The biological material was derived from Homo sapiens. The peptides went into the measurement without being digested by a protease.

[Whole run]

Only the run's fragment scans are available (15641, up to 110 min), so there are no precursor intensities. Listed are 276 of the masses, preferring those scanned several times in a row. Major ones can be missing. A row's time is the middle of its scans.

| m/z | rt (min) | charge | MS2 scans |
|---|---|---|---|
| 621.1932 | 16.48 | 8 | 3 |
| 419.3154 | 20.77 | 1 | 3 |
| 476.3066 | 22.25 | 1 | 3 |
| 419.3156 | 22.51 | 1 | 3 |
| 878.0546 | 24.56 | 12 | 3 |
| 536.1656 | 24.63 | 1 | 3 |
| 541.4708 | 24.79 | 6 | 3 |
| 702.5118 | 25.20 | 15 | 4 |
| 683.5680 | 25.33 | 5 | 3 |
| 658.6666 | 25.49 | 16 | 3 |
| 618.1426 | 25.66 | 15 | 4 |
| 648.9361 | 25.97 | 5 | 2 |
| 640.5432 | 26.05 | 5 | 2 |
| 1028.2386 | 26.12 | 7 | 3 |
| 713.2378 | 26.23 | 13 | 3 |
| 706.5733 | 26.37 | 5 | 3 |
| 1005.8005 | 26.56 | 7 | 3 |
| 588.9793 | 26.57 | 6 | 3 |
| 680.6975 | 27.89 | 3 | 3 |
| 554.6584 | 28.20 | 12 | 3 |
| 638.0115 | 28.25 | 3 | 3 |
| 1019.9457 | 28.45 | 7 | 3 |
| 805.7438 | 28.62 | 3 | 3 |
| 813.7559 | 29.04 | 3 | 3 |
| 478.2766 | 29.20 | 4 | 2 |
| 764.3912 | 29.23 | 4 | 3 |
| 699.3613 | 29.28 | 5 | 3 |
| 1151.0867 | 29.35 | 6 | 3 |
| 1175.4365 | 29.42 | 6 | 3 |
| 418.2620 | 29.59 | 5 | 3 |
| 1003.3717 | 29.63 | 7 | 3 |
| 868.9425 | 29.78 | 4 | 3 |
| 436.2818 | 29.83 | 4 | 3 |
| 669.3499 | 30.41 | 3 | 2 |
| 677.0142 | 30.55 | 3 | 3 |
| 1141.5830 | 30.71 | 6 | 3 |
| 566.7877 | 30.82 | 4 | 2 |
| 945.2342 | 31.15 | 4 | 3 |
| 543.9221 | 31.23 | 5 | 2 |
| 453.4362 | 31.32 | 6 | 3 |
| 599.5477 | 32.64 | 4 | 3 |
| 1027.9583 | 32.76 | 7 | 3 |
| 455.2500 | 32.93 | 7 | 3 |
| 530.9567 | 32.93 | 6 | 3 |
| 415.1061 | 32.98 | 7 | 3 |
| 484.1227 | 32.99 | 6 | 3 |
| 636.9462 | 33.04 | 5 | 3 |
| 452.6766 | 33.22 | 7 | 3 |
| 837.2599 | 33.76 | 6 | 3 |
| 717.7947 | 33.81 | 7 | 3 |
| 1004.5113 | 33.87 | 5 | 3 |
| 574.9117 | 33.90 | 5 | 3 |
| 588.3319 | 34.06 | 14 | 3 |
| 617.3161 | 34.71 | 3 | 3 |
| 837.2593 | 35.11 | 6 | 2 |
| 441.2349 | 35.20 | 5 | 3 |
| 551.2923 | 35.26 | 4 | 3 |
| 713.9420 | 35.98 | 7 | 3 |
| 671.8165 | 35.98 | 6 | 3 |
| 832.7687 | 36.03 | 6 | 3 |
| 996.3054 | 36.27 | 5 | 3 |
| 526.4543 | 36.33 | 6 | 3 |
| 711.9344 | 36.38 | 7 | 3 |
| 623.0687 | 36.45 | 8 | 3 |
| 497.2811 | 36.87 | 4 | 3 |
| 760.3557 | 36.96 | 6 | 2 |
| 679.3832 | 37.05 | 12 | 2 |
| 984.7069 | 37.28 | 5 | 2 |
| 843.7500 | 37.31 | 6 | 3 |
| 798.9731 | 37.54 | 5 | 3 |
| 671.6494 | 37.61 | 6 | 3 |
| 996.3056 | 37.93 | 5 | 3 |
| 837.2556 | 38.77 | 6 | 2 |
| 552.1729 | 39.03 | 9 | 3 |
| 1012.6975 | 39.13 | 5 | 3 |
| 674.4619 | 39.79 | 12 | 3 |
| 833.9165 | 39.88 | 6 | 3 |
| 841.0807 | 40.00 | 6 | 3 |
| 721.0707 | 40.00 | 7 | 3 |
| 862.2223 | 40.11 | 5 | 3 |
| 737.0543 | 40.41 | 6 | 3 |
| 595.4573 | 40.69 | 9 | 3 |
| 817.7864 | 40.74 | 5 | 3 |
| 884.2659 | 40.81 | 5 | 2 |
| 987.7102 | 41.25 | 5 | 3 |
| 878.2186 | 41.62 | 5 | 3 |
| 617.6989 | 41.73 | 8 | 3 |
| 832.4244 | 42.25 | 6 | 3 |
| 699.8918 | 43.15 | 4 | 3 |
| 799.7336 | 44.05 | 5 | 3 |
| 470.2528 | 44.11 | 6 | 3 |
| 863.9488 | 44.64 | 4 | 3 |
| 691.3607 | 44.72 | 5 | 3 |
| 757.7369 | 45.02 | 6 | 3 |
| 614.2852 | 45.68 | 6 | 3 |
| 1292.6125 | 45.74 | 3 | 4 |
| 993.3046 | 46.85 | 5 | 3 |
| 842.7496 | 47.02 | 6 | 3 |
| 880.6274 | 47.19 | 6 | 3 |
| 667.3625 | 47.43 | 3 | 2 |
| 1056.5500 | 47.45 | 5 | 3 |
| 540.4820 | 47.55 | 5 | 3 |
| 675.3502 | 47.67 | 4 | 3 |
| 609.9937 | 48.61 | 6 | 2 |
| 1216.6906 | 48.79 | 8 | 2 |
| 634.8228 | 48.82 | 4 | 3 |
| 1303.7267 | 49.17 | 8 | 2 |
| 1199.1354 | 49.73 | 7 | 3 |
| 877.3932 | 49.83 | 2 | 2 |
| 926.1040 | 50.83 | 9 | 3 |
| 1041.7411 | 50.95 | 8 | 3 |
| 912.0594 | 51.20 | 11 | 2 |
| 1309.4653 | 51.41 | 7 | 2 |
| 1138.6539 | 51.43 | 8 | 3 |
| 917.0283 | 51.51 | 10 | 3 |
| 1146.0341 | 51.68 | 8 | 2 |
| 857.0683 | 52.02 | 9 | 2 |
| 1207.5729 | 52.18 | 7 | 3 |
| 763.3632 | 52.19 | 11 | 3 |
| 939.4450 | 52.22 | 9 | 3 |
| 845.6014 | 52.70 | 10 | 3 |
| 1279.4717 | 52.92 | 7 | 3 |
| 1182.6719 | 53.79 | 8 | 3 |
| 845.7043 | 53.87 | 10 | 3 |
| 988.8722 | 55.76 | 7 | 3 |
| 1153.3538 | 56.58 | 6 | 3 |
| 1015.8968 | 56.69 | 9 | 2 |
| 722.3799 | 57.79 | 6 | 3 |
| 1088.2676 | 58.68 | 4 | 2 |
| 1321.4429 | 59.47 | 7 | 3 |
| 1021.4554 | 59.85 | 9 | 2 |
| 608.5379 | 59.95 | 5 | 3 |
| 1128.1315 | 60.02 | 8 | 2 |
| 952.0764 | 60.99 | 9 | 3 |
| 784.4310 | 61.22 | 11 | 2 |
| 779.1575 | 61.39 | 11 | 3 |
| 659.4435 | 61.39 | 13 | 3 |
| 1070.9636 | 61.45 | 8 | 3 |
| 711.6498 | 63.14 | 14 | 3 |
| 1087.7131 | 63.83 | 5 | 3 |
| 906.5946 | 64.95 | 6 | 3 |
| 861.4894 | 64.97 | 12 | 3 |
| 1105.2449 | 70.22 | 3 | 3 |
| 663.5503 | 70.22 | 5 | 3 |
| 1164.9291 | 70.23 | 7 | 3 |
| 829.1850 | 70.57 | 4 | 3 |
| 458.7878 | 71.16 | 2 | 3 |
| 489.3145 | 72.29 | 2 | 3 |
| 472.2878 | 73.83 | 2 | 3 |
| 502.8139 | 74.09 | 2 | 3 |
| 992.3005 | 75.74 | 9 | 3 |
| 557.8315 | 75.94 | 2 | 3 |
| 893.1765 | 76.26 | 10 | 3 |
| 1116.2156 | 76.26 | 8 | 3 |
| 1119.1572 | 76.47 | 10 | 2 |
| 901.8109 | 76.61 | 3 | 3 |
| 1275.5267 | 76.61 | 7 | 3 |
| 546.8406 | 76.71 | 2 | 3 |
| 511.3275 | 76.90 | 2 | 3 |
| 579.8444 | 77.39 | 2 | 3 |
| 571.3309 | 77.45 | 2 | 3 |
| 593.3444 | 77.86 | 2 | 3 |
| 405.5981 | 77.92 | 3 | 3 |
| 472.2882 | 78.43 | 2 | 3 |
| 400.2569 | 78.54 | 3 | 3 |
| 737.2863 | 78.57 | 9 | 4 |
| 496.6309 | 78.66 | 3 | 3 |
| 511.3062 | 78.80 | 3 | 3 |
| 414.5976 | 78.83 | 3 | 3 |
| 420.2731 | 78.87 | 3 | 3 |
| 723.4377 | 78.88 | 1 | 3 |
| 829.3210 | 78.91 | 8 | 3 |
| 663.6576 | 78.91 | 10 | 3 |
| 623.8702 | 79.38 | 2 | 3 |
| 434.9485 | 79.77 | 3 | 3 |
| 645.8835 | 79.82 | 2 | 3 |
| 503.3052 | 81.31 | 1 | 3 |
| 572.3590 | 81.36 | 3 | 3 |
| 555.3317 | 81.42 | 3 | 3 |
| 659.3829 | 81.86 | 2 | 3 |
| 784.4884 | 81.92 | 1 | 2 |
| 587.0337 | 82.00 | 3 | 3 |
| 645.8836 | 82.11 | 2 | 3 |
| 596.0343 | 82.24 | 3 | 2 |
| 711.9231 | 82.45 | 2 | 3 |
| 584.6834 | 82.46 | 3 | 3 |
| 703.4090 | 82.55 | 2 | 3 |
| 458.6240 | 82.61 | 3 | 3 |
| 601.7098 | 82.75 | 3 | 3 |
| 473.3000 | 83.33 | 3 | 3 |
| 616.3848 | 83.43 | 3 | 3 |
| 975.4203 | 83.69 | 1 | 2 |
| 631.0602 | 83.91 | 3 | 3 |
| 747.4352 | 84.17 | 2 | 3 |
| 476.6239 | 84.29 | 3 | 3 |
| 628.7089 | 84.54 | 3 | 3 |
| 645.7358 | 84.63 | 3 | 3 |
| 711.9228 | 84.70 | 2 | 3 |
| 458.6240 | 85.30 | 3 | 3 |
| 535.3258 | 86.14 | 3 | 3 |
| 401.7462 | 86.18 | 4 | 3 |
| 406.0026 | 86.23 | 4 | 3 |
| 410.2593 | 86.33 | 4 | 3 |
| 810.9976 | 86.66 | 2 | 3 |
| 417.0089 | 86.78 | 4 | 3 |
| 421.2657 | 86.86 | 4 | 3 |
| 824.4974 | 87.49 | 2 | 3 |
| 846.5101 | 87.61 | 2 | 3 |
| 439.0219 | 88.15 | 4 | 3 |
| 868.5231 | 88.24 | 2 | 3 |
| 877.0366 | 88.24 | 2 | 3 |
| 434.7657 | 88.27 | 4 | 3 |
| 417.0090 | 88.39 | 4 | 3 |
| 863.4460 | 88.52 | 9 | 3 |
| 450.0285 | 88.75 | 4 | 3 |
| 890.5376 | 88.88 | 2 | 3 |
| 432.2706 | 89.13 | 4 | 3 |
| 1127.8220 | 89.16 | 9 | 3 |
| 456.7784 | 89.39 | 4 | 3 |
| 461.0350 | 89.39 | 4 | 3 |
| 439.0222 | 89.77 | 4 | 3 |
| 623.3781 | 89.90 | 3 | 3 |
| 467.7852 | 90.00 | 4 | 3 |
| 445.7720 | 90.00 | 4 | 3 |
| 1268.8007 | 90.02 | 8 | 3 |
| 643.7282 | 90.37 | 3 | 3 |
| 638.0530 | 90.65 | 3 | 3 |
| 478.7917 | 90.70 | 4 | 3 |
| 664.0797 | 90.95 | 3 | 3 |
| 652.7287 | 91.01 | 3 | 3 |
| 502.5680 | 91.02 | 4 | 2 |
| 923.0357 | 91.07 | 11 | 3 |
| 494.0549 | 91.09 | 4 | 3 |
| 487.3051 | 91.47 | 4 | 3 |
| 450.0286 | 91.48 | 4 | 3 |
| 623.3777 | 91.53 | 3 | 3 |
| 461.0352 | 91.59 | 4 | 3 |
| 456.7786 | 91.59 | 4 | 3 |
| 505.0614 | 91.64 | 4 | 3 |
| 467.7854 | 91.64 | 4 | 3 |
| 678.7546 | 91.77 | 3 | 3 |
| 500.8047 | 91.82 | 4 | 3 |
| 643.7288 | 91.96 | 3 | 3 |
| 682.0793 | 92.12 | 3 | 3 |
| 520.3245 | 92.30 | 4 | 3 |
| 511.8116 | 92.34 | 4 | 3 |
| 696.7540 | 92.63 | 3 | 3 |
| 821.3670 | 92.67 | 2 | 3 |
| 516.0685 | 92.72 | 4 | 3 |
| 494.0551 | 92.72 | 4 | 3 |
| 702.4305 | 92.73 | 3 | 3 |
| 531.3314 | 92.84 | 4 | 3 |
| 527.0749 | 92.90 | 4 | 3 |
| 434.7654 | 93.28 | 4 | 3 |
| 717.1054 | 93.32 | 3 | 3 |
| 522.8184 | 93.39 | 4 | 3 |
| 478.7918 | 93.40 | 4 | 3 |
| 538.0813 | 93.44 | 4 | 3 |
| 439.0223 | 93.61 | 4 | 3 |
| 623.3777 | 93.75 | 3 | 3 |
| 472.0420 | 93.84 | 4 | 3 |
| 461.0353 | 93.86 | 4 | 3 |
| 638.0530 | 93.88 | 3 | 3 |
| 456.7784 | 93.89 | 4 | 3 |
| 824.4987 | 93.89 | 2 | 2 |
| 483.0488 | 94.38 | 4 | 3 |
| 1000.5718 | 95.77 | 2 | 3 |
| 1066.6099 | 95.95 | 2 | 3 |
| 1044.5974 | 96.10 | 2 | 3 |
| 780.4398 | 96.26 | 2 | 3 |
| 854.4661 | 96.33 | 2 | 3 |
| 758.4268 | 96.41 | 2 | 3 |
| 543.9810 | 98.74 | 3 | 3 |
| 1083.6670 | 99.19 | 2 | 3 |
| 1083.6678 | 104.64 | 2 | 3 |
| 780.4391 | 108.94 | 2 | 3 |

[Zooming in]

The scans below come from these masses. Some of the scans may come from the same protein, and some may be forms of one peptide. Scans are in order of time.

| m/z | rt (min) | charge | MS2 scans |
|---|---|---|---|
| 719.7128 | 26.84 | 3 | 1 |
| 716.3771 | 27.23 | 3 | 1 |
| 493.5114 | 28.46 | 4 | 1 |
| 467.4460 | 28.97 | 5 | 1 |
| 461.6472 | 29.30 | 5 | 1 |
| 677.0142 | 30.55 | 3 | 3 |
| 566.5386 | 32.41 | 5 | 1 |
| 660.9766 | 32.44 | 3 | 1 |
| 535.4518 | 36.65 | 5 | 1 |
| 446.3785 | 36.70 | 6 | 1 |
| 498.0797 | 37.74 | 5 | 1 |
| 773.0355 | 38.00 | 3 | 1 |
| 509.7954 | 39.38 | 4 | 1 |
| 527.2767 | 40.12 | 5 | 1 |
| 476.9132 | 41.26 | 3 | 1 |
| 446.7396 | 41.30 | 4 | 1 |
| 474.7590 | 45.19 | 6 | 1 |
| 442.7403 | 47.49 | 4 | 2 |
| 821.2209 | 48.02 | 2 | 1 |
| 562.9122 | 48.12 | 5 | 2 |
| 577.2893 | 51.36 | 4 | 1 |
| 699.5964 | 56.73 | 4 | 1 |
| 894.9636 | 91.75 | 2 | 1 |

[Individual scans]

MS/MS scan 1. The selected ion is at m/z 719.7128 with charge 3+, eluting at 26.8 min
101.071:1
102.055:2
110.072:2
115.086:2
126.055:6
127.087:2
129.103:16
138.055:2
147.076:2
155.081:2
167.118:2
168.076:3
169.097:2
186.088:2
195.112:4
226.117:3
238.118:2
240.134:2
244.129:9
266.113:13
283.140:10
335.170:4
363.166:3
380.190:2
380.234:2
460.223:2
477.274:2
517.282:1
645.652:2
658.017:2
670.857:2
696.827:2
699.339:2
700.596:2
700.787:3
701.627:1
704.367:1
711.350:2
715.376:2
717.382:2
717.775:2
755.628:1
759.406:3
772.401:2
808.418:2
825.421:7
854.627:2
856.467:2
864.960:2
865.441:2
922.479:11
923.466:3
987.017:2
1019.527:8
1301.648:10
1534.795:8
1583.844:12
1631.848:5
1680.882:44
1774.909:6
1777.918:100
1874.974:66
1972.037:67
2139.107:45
Candidate: QGPPPPPGKPQGPPPQGGNKPQ
P(correct): 99%
Alternative assignments: none close
Peaks accounted for: y18 at 1777.92 | y20 at 1972.04 | y19 at 1874.97 | y17 at 1680.88 | b3-NH3 at 266.11 | y16 at 1583.84 | y9 at 922.48 | b3 at 283.14 | y13 at 1301.65 | y2 at 244.13 | y10 at 1019.53 | y8 at 825.42 | int. PP at 195.11 | b4-NH3 at 363.17 | b2-H2O at 168.08 | y2-H2O at 226.12 | int. GP at 155.08 | int. GP-CO at 127.09 | b9 at 856.47 | y1 at 147.08 | b2 at 186.09 | int. PP-CO at 167.12 | b4 at 380.19 | b15²⁺ at 715.38 | y20³⁺ at 658.02 | b5-NH3 at 460.22 | b8-NH3 at 711.35 | a1 at 101.07

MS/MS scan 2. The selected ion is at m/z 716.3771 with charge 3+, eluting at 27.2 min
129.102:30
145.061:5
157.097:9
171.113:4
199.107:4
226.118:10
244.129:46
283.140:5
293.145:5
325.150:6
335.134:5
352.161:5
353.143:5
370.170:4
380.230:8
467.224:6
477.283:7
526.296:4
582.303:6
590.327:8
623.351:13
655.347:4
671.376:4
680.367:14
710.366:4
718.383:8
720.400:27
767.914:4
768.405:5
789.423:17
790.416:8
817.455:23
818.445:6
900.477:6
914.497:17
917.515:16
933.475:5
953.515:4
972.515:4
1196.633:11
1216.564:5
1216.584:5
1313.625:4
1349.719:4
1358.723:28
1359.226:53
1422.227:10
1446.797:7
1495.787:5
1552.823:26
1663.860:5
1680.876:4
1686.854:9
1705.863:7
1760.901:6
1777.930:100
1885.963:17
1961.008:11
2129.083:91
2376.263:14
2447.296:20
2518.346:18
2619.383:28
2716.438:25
Candidate: QGPSPQGGNKPQGPPPPPGKPQ
P(correct): 90%
Alternative assignments: none close
Peaks accounted for: y18 at 1777.93 | y2 at 244.13 | y7 at 720.40 | y16 at 1552.82 | y8 at 817.46 | y9 at 914.50 | b20-H2O at 1885.96 | y6 at 623.35 | y12 at 1196.63 | y2-H2O at 226.12 | int. PPGK at 380.23 | int. PPPGK at 477.28 | y18-NH3 at 1760.90 | b5 at 467.22 | y17-NH3 at 1663.86 | b4-NH3 at 353.14 | b13-NH3 at 1216.56 | y15 at 1495.79 | y16-NH3²⁺ at 768.41 | b4-H2O at 352.16 | b3 at 283.14 | b4 at 370.17 | b14-NH3 at 1313.63 | y20-H2O²⁺ at 972.52 | y5 at 526.30 | prec-H2O³⁺ at 710.37 | y17 at 1680.88

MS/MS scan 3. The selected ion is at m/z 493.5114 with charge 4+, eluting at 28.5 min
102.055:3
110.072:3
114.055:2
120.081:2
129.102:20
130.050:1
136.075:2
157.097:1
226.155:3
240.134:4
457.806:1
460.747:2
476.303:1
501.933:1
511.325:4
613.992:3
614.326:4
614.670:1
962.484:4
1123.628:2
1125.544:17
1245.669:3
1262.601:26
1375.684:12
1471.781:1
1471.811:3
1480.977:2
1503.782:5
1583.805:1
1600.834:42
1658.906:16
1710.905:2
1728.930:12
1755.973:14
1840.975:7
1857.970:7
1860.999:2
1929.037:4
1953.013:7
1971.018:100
Candidate: (ac)-AEKPKLHYSNIRGRME
P(correct): 99%
Alternative assignments: none close
Peaks accounted for: prec at 1971.02 | y13 at 1600.83 | y10 at 1262.60 | y9 at 1125.54 | y14 at 1728.93 | y11 at 1375.68 | y15 at 1857.97 | y12 at 1503.78 | y8 at 962.48 | imm. E at 102.06 | imm. H at 110.07 | int. KP at 226.16 | b1 at 114.06 | imm. Y at 136.08 | y14-H2O at 1710.91 | y13-NH3 at 1583.81 | y1-H2O at 130.05 | y12³⁺ at 501.93

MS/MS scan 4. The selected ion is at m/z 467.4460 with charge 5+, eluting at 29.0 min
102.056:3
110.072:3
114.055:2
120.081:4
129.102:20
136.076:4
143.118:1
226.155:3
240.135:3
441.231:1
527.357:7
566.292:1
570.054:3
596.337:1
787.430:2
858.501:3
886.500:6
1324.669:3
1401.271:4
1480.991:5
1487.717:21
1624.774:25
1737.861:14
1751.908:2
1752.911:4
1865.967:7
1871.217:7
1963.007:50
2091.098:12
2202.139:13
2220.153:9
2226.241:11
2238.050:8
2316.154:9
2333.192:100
Candidate: (ac)-AEKPKLHYFNARGRMESTR
P(correct): 90%
Alternative assignments: none close
Peaks accounted for: prec at 2333.19 | y16 at 1963.01 | y13 at 1624.77 | y12 at 1487.72 | y14 at 1737.86 | y18-H2O at 2202.14 | y17 at 2091.10 | y18 at 2220.15 | y15 at 1865.97 | imm. Y at 136.08 | imm. F at 120.08 | y11 at 1324.67 | imm. H at 110.07 | imm. E at 102.06 | int. KP at 226.16 | b1 at 114.06 | b5 at 596.34

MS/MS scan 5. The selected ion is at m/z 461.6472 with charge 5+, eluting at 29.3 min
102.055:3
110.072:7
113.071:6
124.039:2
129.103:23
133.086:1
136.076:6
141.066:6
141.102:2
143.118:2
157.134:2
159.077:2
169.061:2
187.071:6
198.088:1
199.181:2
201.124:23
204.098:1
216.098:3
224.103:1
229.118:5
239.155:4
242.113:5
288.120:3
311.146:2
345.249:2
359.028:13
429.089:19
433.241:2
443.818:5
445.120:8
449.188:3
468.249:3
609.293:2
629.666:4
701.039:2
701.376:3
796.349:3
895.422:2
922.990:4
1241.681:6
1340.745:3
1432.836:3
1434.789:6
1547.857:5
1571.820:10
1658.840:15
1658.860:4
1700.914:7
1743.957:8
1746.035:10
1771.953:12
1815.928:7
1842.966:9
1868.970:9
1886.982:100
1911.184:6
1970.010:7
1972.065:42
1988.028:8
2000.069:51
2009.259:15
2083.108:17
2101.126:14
Candidate: DLSHGSAQVKGHGKKVADALTNA
P(correct): 90%
Alternative assignments: none close
Peaks accounted for: b19 at 1886.98 | b20 at 2000.07 | y20-NH3 at 1972.07 | a2 at 201.12 | b21-H2O at 2083.11 | b21 at 2101.13 | b19-H2O at 1868.97 | imm. H at 110.07 | b18 at 1815.93 | b17 at 1700.91 | y2-NH3 at 187.07 | int. SA-H2O at 141.07 | b2 at 229.12 | b19³⁺ at 629.67 | b14³⁺ at 468.25 | b21³⁺ 13C at 701.38 | int. TN at 216.10 | b8 at 796.35 | y3-NH3 at 288.12 | b12²⁺ at 609.29 | b9 at 895.42 | int. SA at 159.08 | b21³⁺ at 701.04 | y2 at 204.10 | int. TN-H2O at 198.09

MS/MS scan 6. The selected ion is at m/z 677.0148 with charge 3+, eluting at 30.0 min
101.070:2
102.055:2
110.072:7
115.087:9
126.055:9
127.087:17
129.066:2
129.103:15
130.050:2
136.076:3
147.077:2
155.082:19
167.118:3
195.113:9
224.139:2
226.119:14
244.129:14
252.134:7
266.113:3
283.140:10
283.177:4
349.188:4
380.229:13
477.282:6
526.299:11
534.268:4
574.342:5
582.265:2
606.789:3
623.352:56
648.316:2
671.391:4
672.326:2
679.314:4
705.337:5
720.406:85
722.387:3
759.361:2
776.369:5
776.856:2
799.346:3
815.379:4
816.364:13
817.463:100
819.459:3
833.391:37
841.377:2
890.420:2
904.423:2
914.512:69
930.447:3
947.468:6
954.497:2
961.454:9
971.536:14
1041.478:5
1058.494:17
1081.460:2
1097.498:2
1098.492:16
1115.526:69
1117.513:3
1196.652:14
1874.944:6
Candidate: GPPPQGGNQPQGPPPPPGKPQ
P(correct): 99%
Alternative assignments: none close
Peaks accounted for: y8 at 817.46 | y7 at 720.41 | y9 at 914.51 | b12 at 1115.53 | y6 at 623.35 | b9 at 833.39 | b2 at 155.08 | a2 at 127.09 | b11 at 1058.49 | b12-NH3 at 1098.49 | y2 at 244.13 | y12 at 1196.65 | y10 at 971.54 | y2-H2O at 226.12 | b9-NH3 at 816.36 | int. PPGK at 380.23 | y5 at 526.30 | int. PQG at 283.14 | int. PP at 195.11 | b3 at 252.13 | y19 at 1874.94 | int. PPPGK at 477.28 | b11-NH3 at 1041.48 | b8 at 705.34 | int. PGK at 283.18 | b9-H2O at 815.38 | b6 at 534.27 | b4 at 349.19 | b10 at 930.45 | int. PP-CO at 167.12 | int. PQGGNQ at 582.27 | imm. Q at 101.07 | y1 at 147.08 | y1-H2O at 129.07 | a3 at 224.14 | y1-NH3 at 130.05

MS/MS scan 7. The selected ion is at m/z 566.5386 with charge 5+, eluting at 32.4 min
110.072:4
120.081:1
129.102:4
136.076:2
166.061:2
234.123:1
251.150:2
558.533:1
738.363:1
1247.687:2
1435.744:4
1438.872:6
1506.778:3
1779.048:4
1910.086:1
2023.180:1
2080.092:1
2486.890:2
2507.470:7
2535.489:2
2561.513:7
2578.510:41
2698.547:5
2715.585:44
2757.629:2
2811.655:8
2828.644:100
Candidate: IHAKRVTIMPKDIQLARRIRGERA
P(correct): 90%
Alternative assignments: none close
Peaks accounted for: y23 at 2715.59 | y22 at 2578.51 | y21 at 2507.47 | y22-NH3 at 2561.51 | y12 at 1438.87 | y23-NH3 at 2698.55 | imm. H at 110.07 | y15 at 1779.05 | b2 at 251.15 | y17 at 2023.18 | y16 at 1910.09

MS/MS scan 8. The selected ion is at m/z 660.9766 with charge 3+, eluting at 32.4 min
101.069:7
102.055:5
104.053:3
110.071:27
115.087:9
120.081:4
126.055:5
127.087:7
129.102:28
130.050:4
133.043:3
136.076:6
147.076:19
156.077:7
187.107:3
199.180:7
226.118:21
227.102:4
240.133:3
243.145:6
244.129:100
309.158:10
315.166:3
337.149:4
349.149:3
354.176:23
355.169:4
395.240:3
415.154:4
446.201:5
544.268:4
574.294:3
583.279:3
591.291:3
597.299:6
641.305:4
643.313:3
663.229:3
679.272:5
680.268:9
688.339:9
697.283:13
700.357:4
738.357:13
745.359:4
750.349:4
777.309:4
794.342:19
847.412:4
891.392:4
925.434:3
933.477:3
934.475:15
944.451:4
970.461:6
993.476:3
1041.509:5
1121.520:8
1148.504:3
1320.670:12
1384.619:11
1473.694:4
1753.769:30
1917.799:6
Candidate: EGNNPQGPPPPAGGNPQQPQ
P(correct): 90%
Alternative assignments: none close
Peaks accounted for: y2 at 244.13 | y3-H2O at 354.18 | y2-H2O at 226.12 | y1 at 147.08 | b8 at 794.34 | b7 at 697.28 | b15 at 1384.62 | b7-NH3 at 680.27 | imm. Q at 101.07 | y5 at 597.30 | a1 at 102.06 | b7-H2O at 679.27 | b4 at 415.15 | y1-NH3 at 130.05 | y2-NH3 at 227.10 | b8-NH3 at 777.31 | b9 at 891.39 | int. PQGPPP at 574.29 | y10 at 993.48

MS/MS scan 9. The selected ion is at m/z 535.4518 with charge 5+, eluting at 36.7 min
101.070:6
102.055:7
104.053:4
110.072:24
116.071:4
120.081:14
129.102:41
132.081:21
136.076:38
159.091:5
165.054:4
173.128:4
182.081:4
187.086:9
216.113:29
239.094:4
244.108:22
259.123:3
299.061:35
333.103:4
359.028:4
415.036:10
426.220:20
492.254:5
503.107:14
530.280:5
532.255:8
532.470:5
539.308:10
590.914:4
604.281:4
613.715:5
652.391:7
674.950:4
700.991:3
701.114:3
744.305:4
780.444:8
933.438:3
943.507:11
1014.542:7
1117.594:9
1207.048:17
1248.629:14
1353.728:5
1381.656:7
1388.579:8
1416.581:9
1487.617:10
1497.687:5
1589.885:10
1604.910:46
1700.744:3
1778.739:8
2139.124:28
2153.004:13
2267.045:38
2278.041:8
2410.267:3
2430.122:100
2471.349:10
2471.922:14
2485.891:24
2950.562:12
Candidate: GWYNYRHQADAC(cam)HAYQIIHRN
P(correct): 99%
Alternative assignments: none close
Peaks accounted for: y19 at 2430.12 | y18 at 2267.05 | imm. Y at 136.08 | a2 at 216.11 | imm. H at 110.07 | b2 at 244.11 | y3 at 426.22 | y19-NH3²⁺ at 1207.05 | y17 at 2153.00 | y7 at 943.51 | y4 at 539.31 | y6 at 780.44 | y8 at 1014.54 | y5 at 652.39 | imm. Q at 101.07 | y12 at 1497.69 | imm. W at 159.09

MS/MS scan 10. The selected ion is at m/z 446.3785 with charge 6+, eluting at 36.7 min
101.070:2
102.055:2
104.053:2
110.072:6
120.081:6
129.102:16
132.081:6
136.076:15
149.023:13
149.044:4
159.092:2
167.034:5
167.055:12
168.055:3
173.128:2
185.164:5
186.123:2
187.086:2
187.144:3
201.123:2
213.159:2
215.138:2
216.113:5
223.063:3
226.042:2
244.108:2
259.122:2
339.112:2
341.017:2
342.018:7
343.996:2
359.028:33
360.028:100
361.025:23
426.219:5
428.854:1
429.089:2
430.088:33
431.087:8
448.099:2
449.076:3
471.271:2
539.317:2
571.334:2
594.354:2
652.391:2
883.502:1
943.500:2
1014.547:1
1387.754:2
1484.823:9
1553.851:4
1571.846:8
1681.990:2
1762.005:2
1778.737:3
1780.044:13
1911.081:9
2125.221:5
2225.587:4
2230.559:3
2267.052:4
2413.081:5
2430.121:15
Same neutral mass as scan 9, at another charge and at about the same time. Recurring here: scan 9's b2, y3, y5, y7, y8, y18 and y19.
Candidate: GWYNYRHQADAC(cam)HAYQIIHRN
P(correct): 90%
Alternative assignments: none close
Peaks accounted for: y19 at 2430.12 | imm. Y at 136.08 | imm. H at 110.07 | a2 at 216.11 | y3 at 426.22 | y19-NH3 at 2413.08 | y18 at 2267.05 | imm. W at 159.09 | y7 at 943.50 | y5 at 652.39 | imm. Q at 101.07 | b2 at 244.11 | y8 at 1014.55

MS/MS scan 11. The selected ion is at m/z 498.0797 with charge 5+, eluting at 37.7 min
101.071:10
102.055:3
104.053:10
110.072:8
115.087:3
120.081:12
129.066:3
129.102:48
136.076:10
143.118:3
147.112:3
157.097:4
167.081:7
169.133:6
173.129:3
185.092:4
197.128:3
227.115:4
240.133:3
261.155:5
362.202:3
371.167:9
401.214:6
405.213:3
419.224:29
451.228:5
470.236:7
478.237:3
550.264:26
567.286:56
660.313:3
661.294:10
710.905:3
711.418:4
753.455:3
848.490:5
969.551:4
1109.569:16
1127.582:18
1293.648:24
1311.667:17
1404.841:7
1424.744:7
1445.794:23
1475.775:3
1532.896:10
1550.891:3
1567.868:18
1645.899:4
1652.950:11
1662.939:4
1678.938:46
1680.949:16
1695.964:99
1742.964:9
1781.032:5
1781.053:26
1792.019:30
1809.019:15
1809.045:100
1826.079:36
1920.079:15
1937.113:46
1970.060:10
Candidate: KFEPGKLREGRNIIGLQMGTNK
P(correct): 90%
Alternative assignments: none close
Peaks accounted for: b16 at 1809.05 | b15 at 1695.96 | y1-H2O at 129.10 | b15-NH3 at 1678.94 | b17 at 1937.11 | b16-NH3 at 1792.02 | y4 at 419.22 | y5 at 550.26 | a16 at 1781.05 | b17-NH3 at 1920.08 | imm. F at 120.08 | imm. M at 104.05 | imm. Q at 101.07 | y6-NH3 at 661.29 | y4-H2O at 401.21 | y2 at 261.16 | b15²⁺ at 848.49 | imm. E at 102.06 | y1 at 147.11 | y3 at 362.20 | y6-H2O at 660.31 | b3 at 405.21

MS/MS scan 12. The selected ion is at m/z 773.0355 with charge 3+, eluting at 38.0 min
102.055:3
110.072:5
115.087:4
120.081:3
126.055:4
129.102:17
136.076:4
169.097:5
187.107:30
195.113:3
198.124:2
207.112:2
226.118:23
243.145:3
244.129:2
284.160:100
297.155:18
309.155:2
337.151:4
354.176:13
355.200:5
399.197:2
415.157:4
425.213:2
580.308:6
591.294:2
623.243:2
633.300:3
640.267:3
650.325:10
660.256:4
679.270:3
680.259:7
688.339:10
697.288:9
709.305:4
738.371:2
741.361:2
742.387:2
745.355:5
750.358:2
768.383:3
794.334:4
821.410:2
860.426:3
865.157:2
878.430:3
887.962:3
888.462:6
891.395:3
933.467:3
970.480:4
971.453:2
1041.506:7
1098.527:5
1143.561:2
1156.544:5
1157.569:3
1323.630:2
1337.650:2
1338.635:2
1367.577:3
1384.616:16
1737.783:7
Compared with scan 8, the neutral mass is about 336.18 Da heavier. Shared peaks include scan 8's b4, b7, b8, b9 and b15. Shifted by that mass: scan 8's y2 to 580.31 (y6 here).
Candidate: EGNNPQGPPPPAGGNPQQPQAPPA
P(correct): 90%
Alternative assignments: none close
Peaks accounted for: y3 at 284.16 | y2 at 187.11 | int. PQ at 226.12 | int. PQA at 297.16 | b15 at 1384.62 | int. PQQ at 354.18 | int. PQQPQA at 650.33 | b7 at 697.29 | b18 at 1737.78 | b7-NH3 at 680.26 | y6 at 580.31 | y4 at 355.20 | b12 at 1156.54 | y2-H2O at 169.10 | b4 at 415.16 | b8 at 794.33 | a1 at 102.06 | b9 at 891.40 | b6 at 640.27 | int. PP at 195.11 | b6-NH3 at 623.24 | int. PQ-CO at 198.12 | int. QPQA at 425.21

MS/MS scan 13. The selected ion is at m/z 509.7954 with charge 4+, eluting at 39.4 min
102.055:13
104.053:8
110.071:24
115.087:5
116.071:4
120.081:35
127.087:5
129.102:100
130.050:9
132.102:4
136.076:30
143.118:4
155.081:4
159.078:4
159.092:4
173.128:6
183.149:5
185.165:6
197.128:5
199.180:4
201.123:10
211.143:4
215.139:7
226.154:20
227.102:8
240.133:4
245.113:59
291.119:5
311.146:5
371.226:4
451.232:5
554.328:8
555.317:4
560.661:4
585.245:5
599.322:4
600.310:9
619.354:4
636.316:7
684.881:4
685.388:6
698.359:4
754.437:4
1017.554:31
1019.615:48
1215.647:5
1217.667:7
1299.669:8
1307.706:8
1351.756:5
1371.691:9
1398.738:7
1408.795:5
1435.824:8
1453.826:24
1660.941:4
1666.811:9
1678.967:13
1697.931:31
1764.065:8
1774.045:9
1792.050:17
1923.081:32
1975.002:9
Candidate: LPKPEKSLAKVEKELTPE
P(correct): 60%
Alternative assignments: none close
Peaks accounted for: y2 at 245.11 | y17 at 1923.08 | y15 at 1697.93 | y13-H2O at 1453.83 | b16 at 1792.05 | imm. E at 102.06 | b16-H2O at 1774.05 | y1-H2O at 130.05 | y2-H2O at 227.10 | a16 at 1764.07 | a2 at 183.15 | b2 at 211.14 | int. KEL at 371.23

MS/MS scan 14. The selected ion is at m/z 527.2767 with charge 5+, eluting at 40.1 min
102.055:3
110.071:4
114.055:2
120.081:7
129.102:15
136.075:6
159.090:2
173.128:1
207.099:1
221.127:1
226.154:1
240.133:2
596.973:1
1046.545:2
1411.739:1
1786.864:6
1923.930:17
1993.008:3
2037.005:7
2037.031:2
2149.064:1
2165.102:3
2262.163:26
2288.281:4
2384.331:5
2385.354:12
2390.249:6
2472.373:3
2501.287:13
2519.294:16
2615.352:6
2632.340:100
Against scan 4, this peptide measures about 299.15 Da heavier. The peaks in common include that scan's b1. Shifted by that mass: that scan's y12 to 1786.86 (y14 here), y13 to 1923.93 (y15 here), y14 to 2037.03 (y16 here), y15 to 2165.10 (y17 here), y16 to 2262.16 (y18 here).
Candidate: (ac)-AEKPKLHYFNARGRMESTRWL
P(correct): 90%
Alternative assignments: none close
Peaks accounted for: prec at 2632.34 | y18 at 2262.16 | y15 at 1923.93 | y20 at 2519.29 | b20 at 2501.29 | imm. F at 120.08 | y19 at 2390.25 | y14 at 1786.86 | imm. Y at 136.08 | imm. H at 110.07 | imm. E at 102.06 | y17 at 2165.10 | y16 at 2037.03 | b1 at 114.06 | imm. W at 159.09

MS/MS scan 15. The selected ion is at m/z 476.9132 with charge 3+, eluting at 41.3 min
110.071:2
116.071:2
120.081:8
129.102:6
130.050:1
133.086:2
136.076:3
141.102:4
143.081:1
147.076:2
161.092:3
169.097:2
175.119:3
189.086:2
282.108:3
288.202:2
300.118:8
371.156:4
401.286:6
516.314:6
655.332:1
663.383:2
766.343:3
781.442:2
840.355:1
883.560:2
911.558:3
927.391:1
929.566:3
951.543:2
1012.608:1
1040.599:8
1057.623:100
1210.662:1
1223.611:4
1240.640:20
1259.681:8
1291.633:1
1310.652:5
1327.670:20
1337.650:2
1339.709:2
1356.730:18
Candidate: TSSRYGNFDILR
P(correct): 99%
Alternative assignments: none close
Peaks accounted for: y11 at 1327.67 | y10 at 1240.64 | imm. F at 120.08 | y4 at 516.31 | y3 at 401.29 | y11-NH3 at 1310.65 | y10-NH3 at 1223.61 | a2 at 161.09 | imm. Y at 136.08 | b7 at 766.34 | y1 at 175.12 | y2 at 288.20 | b2 at 189.09 | y5 at 663.38 | y11-H2O²⁺ at 655.33

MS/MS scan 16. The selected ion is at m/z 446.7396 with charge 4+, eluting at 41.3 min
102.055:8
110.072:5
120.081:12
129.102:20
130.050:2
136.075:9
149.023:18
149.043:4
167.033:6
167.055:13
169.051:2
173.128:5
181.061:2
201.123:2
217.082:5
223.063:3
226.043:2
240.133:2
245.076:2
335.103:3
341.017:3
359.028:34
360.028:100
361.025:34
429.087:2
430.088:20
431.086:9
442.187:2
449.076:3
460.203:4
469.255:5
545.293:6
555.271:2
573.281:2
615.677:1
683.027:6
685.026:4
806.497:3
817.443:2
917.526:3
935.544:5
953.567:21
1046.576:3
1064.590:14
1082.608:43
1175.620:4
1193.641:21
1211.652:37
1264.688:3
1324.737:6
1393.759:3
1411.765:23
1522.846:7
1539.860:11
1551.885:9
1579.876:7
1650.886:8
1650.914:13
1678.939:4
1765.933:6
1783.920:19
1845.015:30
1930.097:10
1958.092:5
Candidate: DEKSLEESRKIFRF
P(correct): 99%
Alternative assignments: none close
Peaks accounted for: y8 at 1082.61 | y9 at 1211.65 | y11 at 1411.77 | y9-H2O at 1193.64 | y7 at 953.57 | prec at 1783.92 | y8-H2O at 1064.59 | imm. F at 120.08 | y12 at 1539.86 | y13-H2O at 1650.89 | imm. E at 102.06 | y12-NH3 at 1522.85 | a5 at 545.29 | y10 at 1324.74 | a2 at 217.08 | y3 at 469.26 | b4 at 460.20 | y11-H2O at 1393.76 | b5 at 573.28 | b4-H2O at 442.19 | b2 at 245.08 | b5-H2O at 555.27

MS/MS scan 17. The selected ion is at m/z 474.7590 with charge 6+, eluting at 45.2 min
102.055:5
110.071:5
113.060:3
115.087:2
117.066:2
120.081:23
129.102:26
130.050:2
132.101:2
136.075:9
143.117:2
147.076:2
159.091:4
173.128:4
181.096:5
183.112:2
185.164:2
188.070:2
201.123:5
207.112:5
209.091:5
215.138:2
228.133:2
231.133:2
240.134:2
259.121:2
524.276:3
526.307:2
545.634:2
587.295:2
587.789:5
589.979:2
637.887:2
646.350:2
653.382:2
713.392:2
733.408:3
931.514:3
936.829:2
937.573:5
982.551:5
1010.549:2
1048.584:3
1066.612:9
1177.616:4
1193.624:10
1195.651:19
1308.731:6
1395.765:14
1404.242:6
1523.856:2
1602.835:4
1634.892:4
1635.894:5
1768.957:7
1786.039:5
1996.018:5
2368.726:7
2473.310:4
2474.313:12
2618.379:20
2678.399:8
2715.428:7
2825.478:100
Candidate: QPGSPRKPPMDEKSLEEARKIFRF
P(correct): 90%
Alternative assignments: none close
Peaks accounted for: imm. F at 120.08 | y22 at 2618.38 | y9 at 1195.65 | y11 at 1395.77 | y20 at 2474.31 | y8 at 1066.61 | b23 at 2678.40 | y23 at 2715.43 | y10 at 1308.73 | y16 at 1996.02 | imm. E at 102.06 | y13-H2O 13C at 1635.89 | b2-NH3 at 209.09 | b11-NH3²⁺ at 587.79 | y7 at 937.57 | y13-H2O at 1634.89 | b7-H2O at 733.41 | b11-H2O²⁺ at 587.30 | y14³⁺ at 589.98 | y12 at 1523.86 | y10-NH3²⁺ at 646.35

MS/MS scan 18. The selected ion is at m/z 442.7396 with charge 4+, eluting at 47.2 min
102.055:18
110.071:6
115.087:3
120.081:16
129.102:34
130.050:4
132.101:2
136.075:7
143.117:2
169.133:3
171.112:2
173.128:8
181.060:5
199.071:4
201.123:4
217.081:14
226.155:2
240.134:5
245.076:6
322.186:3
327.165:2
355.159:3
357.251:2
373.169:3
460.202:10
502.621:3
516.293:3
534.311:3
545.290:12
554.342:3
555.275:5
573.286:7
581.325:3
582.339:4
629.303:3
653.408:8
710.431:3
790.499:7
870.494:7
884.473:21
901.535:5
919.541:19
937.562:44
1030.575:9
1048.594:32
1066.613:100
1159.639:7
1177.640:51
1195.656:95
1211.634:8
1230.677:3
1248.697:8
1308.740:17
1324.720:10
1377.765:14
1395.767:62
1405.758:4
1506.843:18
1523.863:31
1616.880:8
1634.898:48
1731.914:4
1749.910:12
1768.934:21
Against scan 17, this peptide measures about 1075.58 Da lighter. Recurring here: that scan's y7, y8, y9, y10, y11 and y12.
Candidate: DEKSLEEARKIFRF
P(correct): 99%
Alternative assignments: none close
Peaks accounted for: y8 at 1066.61 | y9 at 1195.66 | y11 at 1395.77 | y9-H2O at 1177.64 | y13-H2O at 1634.90 | y7 at 937.56 | y8-H2O at 1048.59 | y12 at 1523.86 | prec²⁺ at 884.47 | y12-NH3 at 1506.84 | imm. E at 102.06 | y10 at 1308.74 | imm. F at 120.08 | a2 at 217.08 | y11-H2O at 1377.77 | a5 at 545.29 | b4 at 460.20 | int. SL-CO at 173.13 | b5 at 573.29 | b2 at 245.08 | b5-H2O at 555.28 | int. SL at 201.12 | y4 at 582.34 | y5 at 710.43 | b3 at 373.17 | b3-H2O at 355.16 | y2 at 322.19

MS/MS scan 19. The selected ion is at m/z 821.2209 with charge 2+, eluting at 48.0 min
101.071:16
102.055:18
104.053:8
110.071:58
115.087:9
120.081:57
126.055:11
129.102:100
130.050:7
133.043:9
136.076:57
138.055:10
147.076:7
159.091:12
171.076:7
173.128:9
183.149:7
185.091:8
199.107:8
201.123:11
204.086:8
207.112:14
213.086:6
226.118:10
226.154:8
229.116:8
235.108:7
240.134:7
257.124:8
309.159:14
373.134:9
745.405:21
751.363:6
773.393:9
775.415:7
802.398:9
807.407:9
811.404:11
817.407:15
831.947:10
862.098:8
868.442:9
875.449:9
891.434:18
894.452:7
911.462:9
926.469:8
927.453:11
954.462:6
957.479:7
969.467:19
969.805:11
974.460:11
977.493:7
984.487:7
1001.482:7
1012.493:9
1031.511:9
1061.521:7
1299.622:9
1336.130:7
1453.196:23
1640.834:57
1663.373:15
Candidate: no confident match

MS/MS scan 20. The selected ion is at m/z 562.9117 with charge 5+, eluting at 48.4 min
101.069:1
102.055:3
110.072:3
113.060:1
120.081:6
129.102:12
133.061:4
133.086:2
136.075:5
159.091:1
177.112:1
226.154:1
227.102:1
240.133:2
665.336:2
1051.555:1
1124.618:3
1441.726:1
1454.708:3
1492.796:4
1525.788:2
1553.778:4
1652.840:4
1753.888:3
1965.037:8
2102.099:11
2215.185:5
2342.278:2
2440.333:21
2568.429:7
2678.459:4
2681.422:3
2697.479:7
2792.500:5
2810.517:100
Against scan 3, the neutral mass is about 839.51 Da heavier. Shifted by that mass: that scan's y9 to 1965.04 (y16 here), y10 to 2102.10 (y17 here), y11 to 2215.19 (y18 here), y13 to 2440.33 (y20 here), y14 to 2568.43 (y21 here).
Candidate: (ac)-AEKPKLHYSNIRGRMESIRWLLA
P(correct): 90%
Alternative assignments: none close
Peaks accounted for: prec at 2810.52 | y20 at 2440.33 | y17 at 2102.10 | y16 at 1965.04 | y21 at 2568.43 | y22 at 2697.48 | y18 at 2215.19 | imm. Y at 136.08 | imm. E at 102.06 | imm. H at 110.07 | imm. W at 159.09 | y17²⁺ at 1051.56

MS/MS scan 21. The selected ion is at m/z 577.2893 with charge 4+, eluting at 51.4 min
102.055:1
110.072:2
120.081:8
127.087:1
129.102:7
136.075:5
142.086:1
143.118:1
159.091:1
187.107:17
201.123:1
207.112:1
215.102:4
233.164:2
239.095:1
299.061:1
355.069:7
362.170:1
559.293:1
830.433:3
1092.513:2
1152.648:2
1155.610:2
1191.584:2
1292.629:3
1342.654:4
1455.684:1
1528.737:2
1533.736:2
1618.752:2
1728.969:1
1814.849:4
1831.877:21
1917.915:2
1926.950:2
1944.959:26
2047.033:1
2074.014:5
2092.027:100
Candidate: DVFIGRYYTVFDRDNNRVG
P(correct): 99%
Alternative assignments: none close
Peaks accounted for: y17 at 2092.03 | y16 at 1944.96 | y15 at 1831.88 | a2 at 187.11 | imm. F at 120.08 | y17-H2O at 2074.01 | imm. Y at 136.08 | b2 at 215.10 | y15-NH3 at 1814.85 | y11 at 1292.63 | y9 at 1092.51 | y16-H2O at 1926.95 | y10 at 1191.58 | y13 at 1618.75 | int. TV at 201.12 | y5 at 559.29 | b3 at 362.17 | y12 at 1455.68

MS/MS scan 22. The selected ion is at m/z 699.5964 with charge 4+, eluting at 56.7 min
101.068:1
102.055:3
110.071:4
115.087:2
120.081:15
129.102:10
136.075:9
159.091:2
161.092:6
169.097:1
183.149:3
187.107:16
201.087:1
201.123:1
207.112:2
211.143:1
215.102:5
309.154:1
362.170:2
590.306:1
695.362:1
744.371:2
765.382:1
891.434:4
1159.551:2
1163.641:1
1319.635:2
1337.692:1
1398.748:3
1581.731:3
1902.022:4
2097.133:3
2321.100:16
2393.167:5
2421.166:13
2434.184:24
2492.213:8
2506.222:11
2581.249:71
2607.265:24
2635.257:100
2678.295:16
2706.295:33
Relative to scan 21, the neutral mass is about 489.23 Da heavier. Shared peaks include that scan's b2 and b3. Moved by the same mass: scan 21's y9 to 1581.73 (y14 here), y15 to 2321.10 (y20 here), y16 to 2434.18 (y21 here), y17 to 2581.25 (y22 here).
Candidate: DVFIGRYYTVFDRDNNRVGFAEAA
P(correct): 90%
Alternative assignments: none close
Peaks accounted for: b22 at 2635.26 | y22 at 2581.25 | b23 at 2706.30 | a22 at 2607.27 | y21 at 2434.18 | a2 at 187.11 | y20 at 2321.10 | a23 at 2678.30 | imm. F at 120.08 | b21 at 2506.22 | imm. Y at 136.08 | y2 at 161.09 | b2 at 215.10 | y16²⁺ at 891.43 | imm. E at 102.06 | y14 at 1581.73 | y12 at 1319.64 | b3 at 362.17 | b18³⁺ at 744.37 | int. TV at 201.12 | int. AE at 201.09

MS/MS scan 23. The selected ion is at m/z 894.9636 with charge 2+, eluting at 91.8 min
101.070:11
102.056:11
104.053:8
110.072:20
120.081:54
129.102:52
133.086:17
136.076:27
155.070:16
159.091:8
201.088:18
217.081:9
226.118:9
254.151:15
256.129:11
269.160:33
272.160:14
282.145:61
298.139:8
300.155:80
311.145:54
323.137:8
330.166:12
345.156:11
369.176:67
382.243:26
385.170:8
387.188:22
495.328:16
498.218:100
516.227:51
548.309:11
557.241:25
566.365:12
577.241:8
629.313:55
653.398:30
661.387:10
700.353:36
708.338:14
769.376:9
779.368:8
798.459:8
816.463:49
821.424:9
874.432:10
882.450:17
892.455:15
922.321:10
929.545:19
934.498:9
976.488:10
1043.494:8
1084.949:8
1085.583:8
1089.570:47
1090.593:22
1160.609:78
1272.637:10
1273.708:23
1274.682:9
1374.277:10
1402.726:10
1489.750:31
Candidate: (ac)-ASVSELAC(cam)IYSALILH
P(correct): 99%
Alternative assignments: none close
Peaks accounted for: b5-H2O at 498.22 | b3 at 300.16 | y10 at 1160.61 | b4-H2O at 369.18 | b3-H2O at 282.15 | b6 at 629.31 | b5 at 516.23 | y7 at 816.46 | y9 at 1089.57 | b7 at 700.35 | y2 at 269.16 | y13 at 1489.75 | y6 at 653.40 | imm. Y at 136.08 | y3 at 382.24 | y11 at 1273.71 | b4 at 387.19 | imm. H at 110.07 | y8 at 929.55 | b2 at 201.09 | y4 at 495.33 | a3 at 272.16 | int. SEL at 330.17 | y5 at 566.37 | imm. E at 102.06 | int. LAC(cam) at 345.16 | y12 at 1402.73 | int. SE at 217.08 | y7-H2O at 798.46

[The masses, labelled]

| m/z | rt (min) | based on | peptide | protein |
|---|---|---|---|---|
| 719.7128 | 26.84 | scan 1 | QGPPPPPGKPQGPPPQGGNKPQ | PRB1 (or a close relative) |
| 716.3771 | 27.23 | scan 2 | QGPSPQGGNKPQGPPPPPGKPQ | PRB1 |
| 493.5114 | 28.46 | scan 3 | (ac)-AEKPKLHYSNIRGRME | GSTA2 |
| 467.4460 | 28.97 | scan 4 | (ac)-AEKPKLHYFNARGRMESTR | GSTA1 |
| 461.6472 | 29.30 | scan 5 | DLSHGSAQVKGHGKKVADALTNA | HBA1 (or a close relative) |
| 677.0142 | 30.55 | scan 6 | GPPPQGGNQPQGPPPPPGKPQ | PRB1 (or a close relative) |
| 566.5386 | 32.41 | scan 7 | IHAKRVTIMPKDIQLARRIRGERA | H3-3A (or a close relative) |
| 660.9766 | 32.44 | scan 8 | EGNNPQGPPPPAGGNPQQPQ | PRB1 (or a close relative) |
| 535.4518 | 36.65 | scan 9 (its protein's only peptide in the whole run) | GWYNYRHQADAC(cam)HAYQIIHRN | LGMN (rests on one peptide) |
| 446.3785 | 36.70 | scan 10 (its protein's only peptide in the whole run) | GWYNYRHQADAC(cam)HAYQIIHRN | LGMN (rests on one peptide) |
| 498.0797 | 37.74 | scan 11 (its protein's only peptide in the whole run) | KFEPGKLREGRNIIGLQMGTNK | CNN1 (rests on one peptide) |
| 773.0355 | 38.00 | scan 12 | EGNNPQGPPPPAGGNPQQPQAPPA | PRB1 (or a close relative) |
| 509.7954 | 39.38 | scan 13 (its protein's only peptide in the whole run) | LPKPEKSLAKVEKELTPE (uncertain) | SERPINC1, if the peptide is right (rests on one peptide) |
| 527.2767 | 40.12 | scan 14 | (ac)-AEKPKLHYFNARGRMESTRWL | GSTA1 |
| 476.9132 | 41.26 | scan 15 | TSSRYGNFDILR | MME |
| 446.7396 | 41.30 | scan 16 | DEKSLEESRKIFRF | GSTA2 |
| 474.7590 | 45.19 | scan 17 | QPGSPRKPPMDEKSLEEARKIFRF | GSTA1 |
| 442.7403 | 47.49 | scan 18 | DEKSLEEARKIFRF | GSTA1 (or a close relative) |
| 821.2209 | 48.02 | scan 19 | not assigned | - |
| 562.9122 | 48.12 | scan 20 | (ac)-AEKPKLHYSNIRGRMESIRWLLA | GSTA2 |
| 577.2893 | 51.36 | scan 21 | DVFIGRYYTVFDRDNNRVG | CTSD |
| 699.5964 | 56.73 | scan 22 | DVFIGRYYTVFDRDNNRVGFAEAA | CTSD |
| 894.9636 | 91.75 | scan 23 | (ac)-ASVSELAC(cam)IYSALILH | RPLP1 |

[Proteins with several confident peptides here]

- Scans 1, 2, 6, 8 and 12: 5 peptides of Basic salivary proline-rich protein 1 (PRB1, P04280). These scans cover residues 37-69, 99-119 and 349-372 of its 392 residues. 4 of the peptides could also come from a close relative.
- Scans 3, 16 and 20: 3 peptides of Glutathione S-transferase A2 (GSTA2, P09210). These scans cover residues 2-24 and 209-222 of its 222 residues.
- Scans 4, 14, 17 and 18: 4 peptides of Glutathione S-transferase A1 (GSTA1, P08263). These scans cover residues 2-22 and 199-222 of its 222 residues. 1 of the peptides could also come from a close relative.
- Scans 21 and 22: 2 peptides of Cathepsin D (CTSD, P07339). These scans cover residues 387-410 of its 412 residues.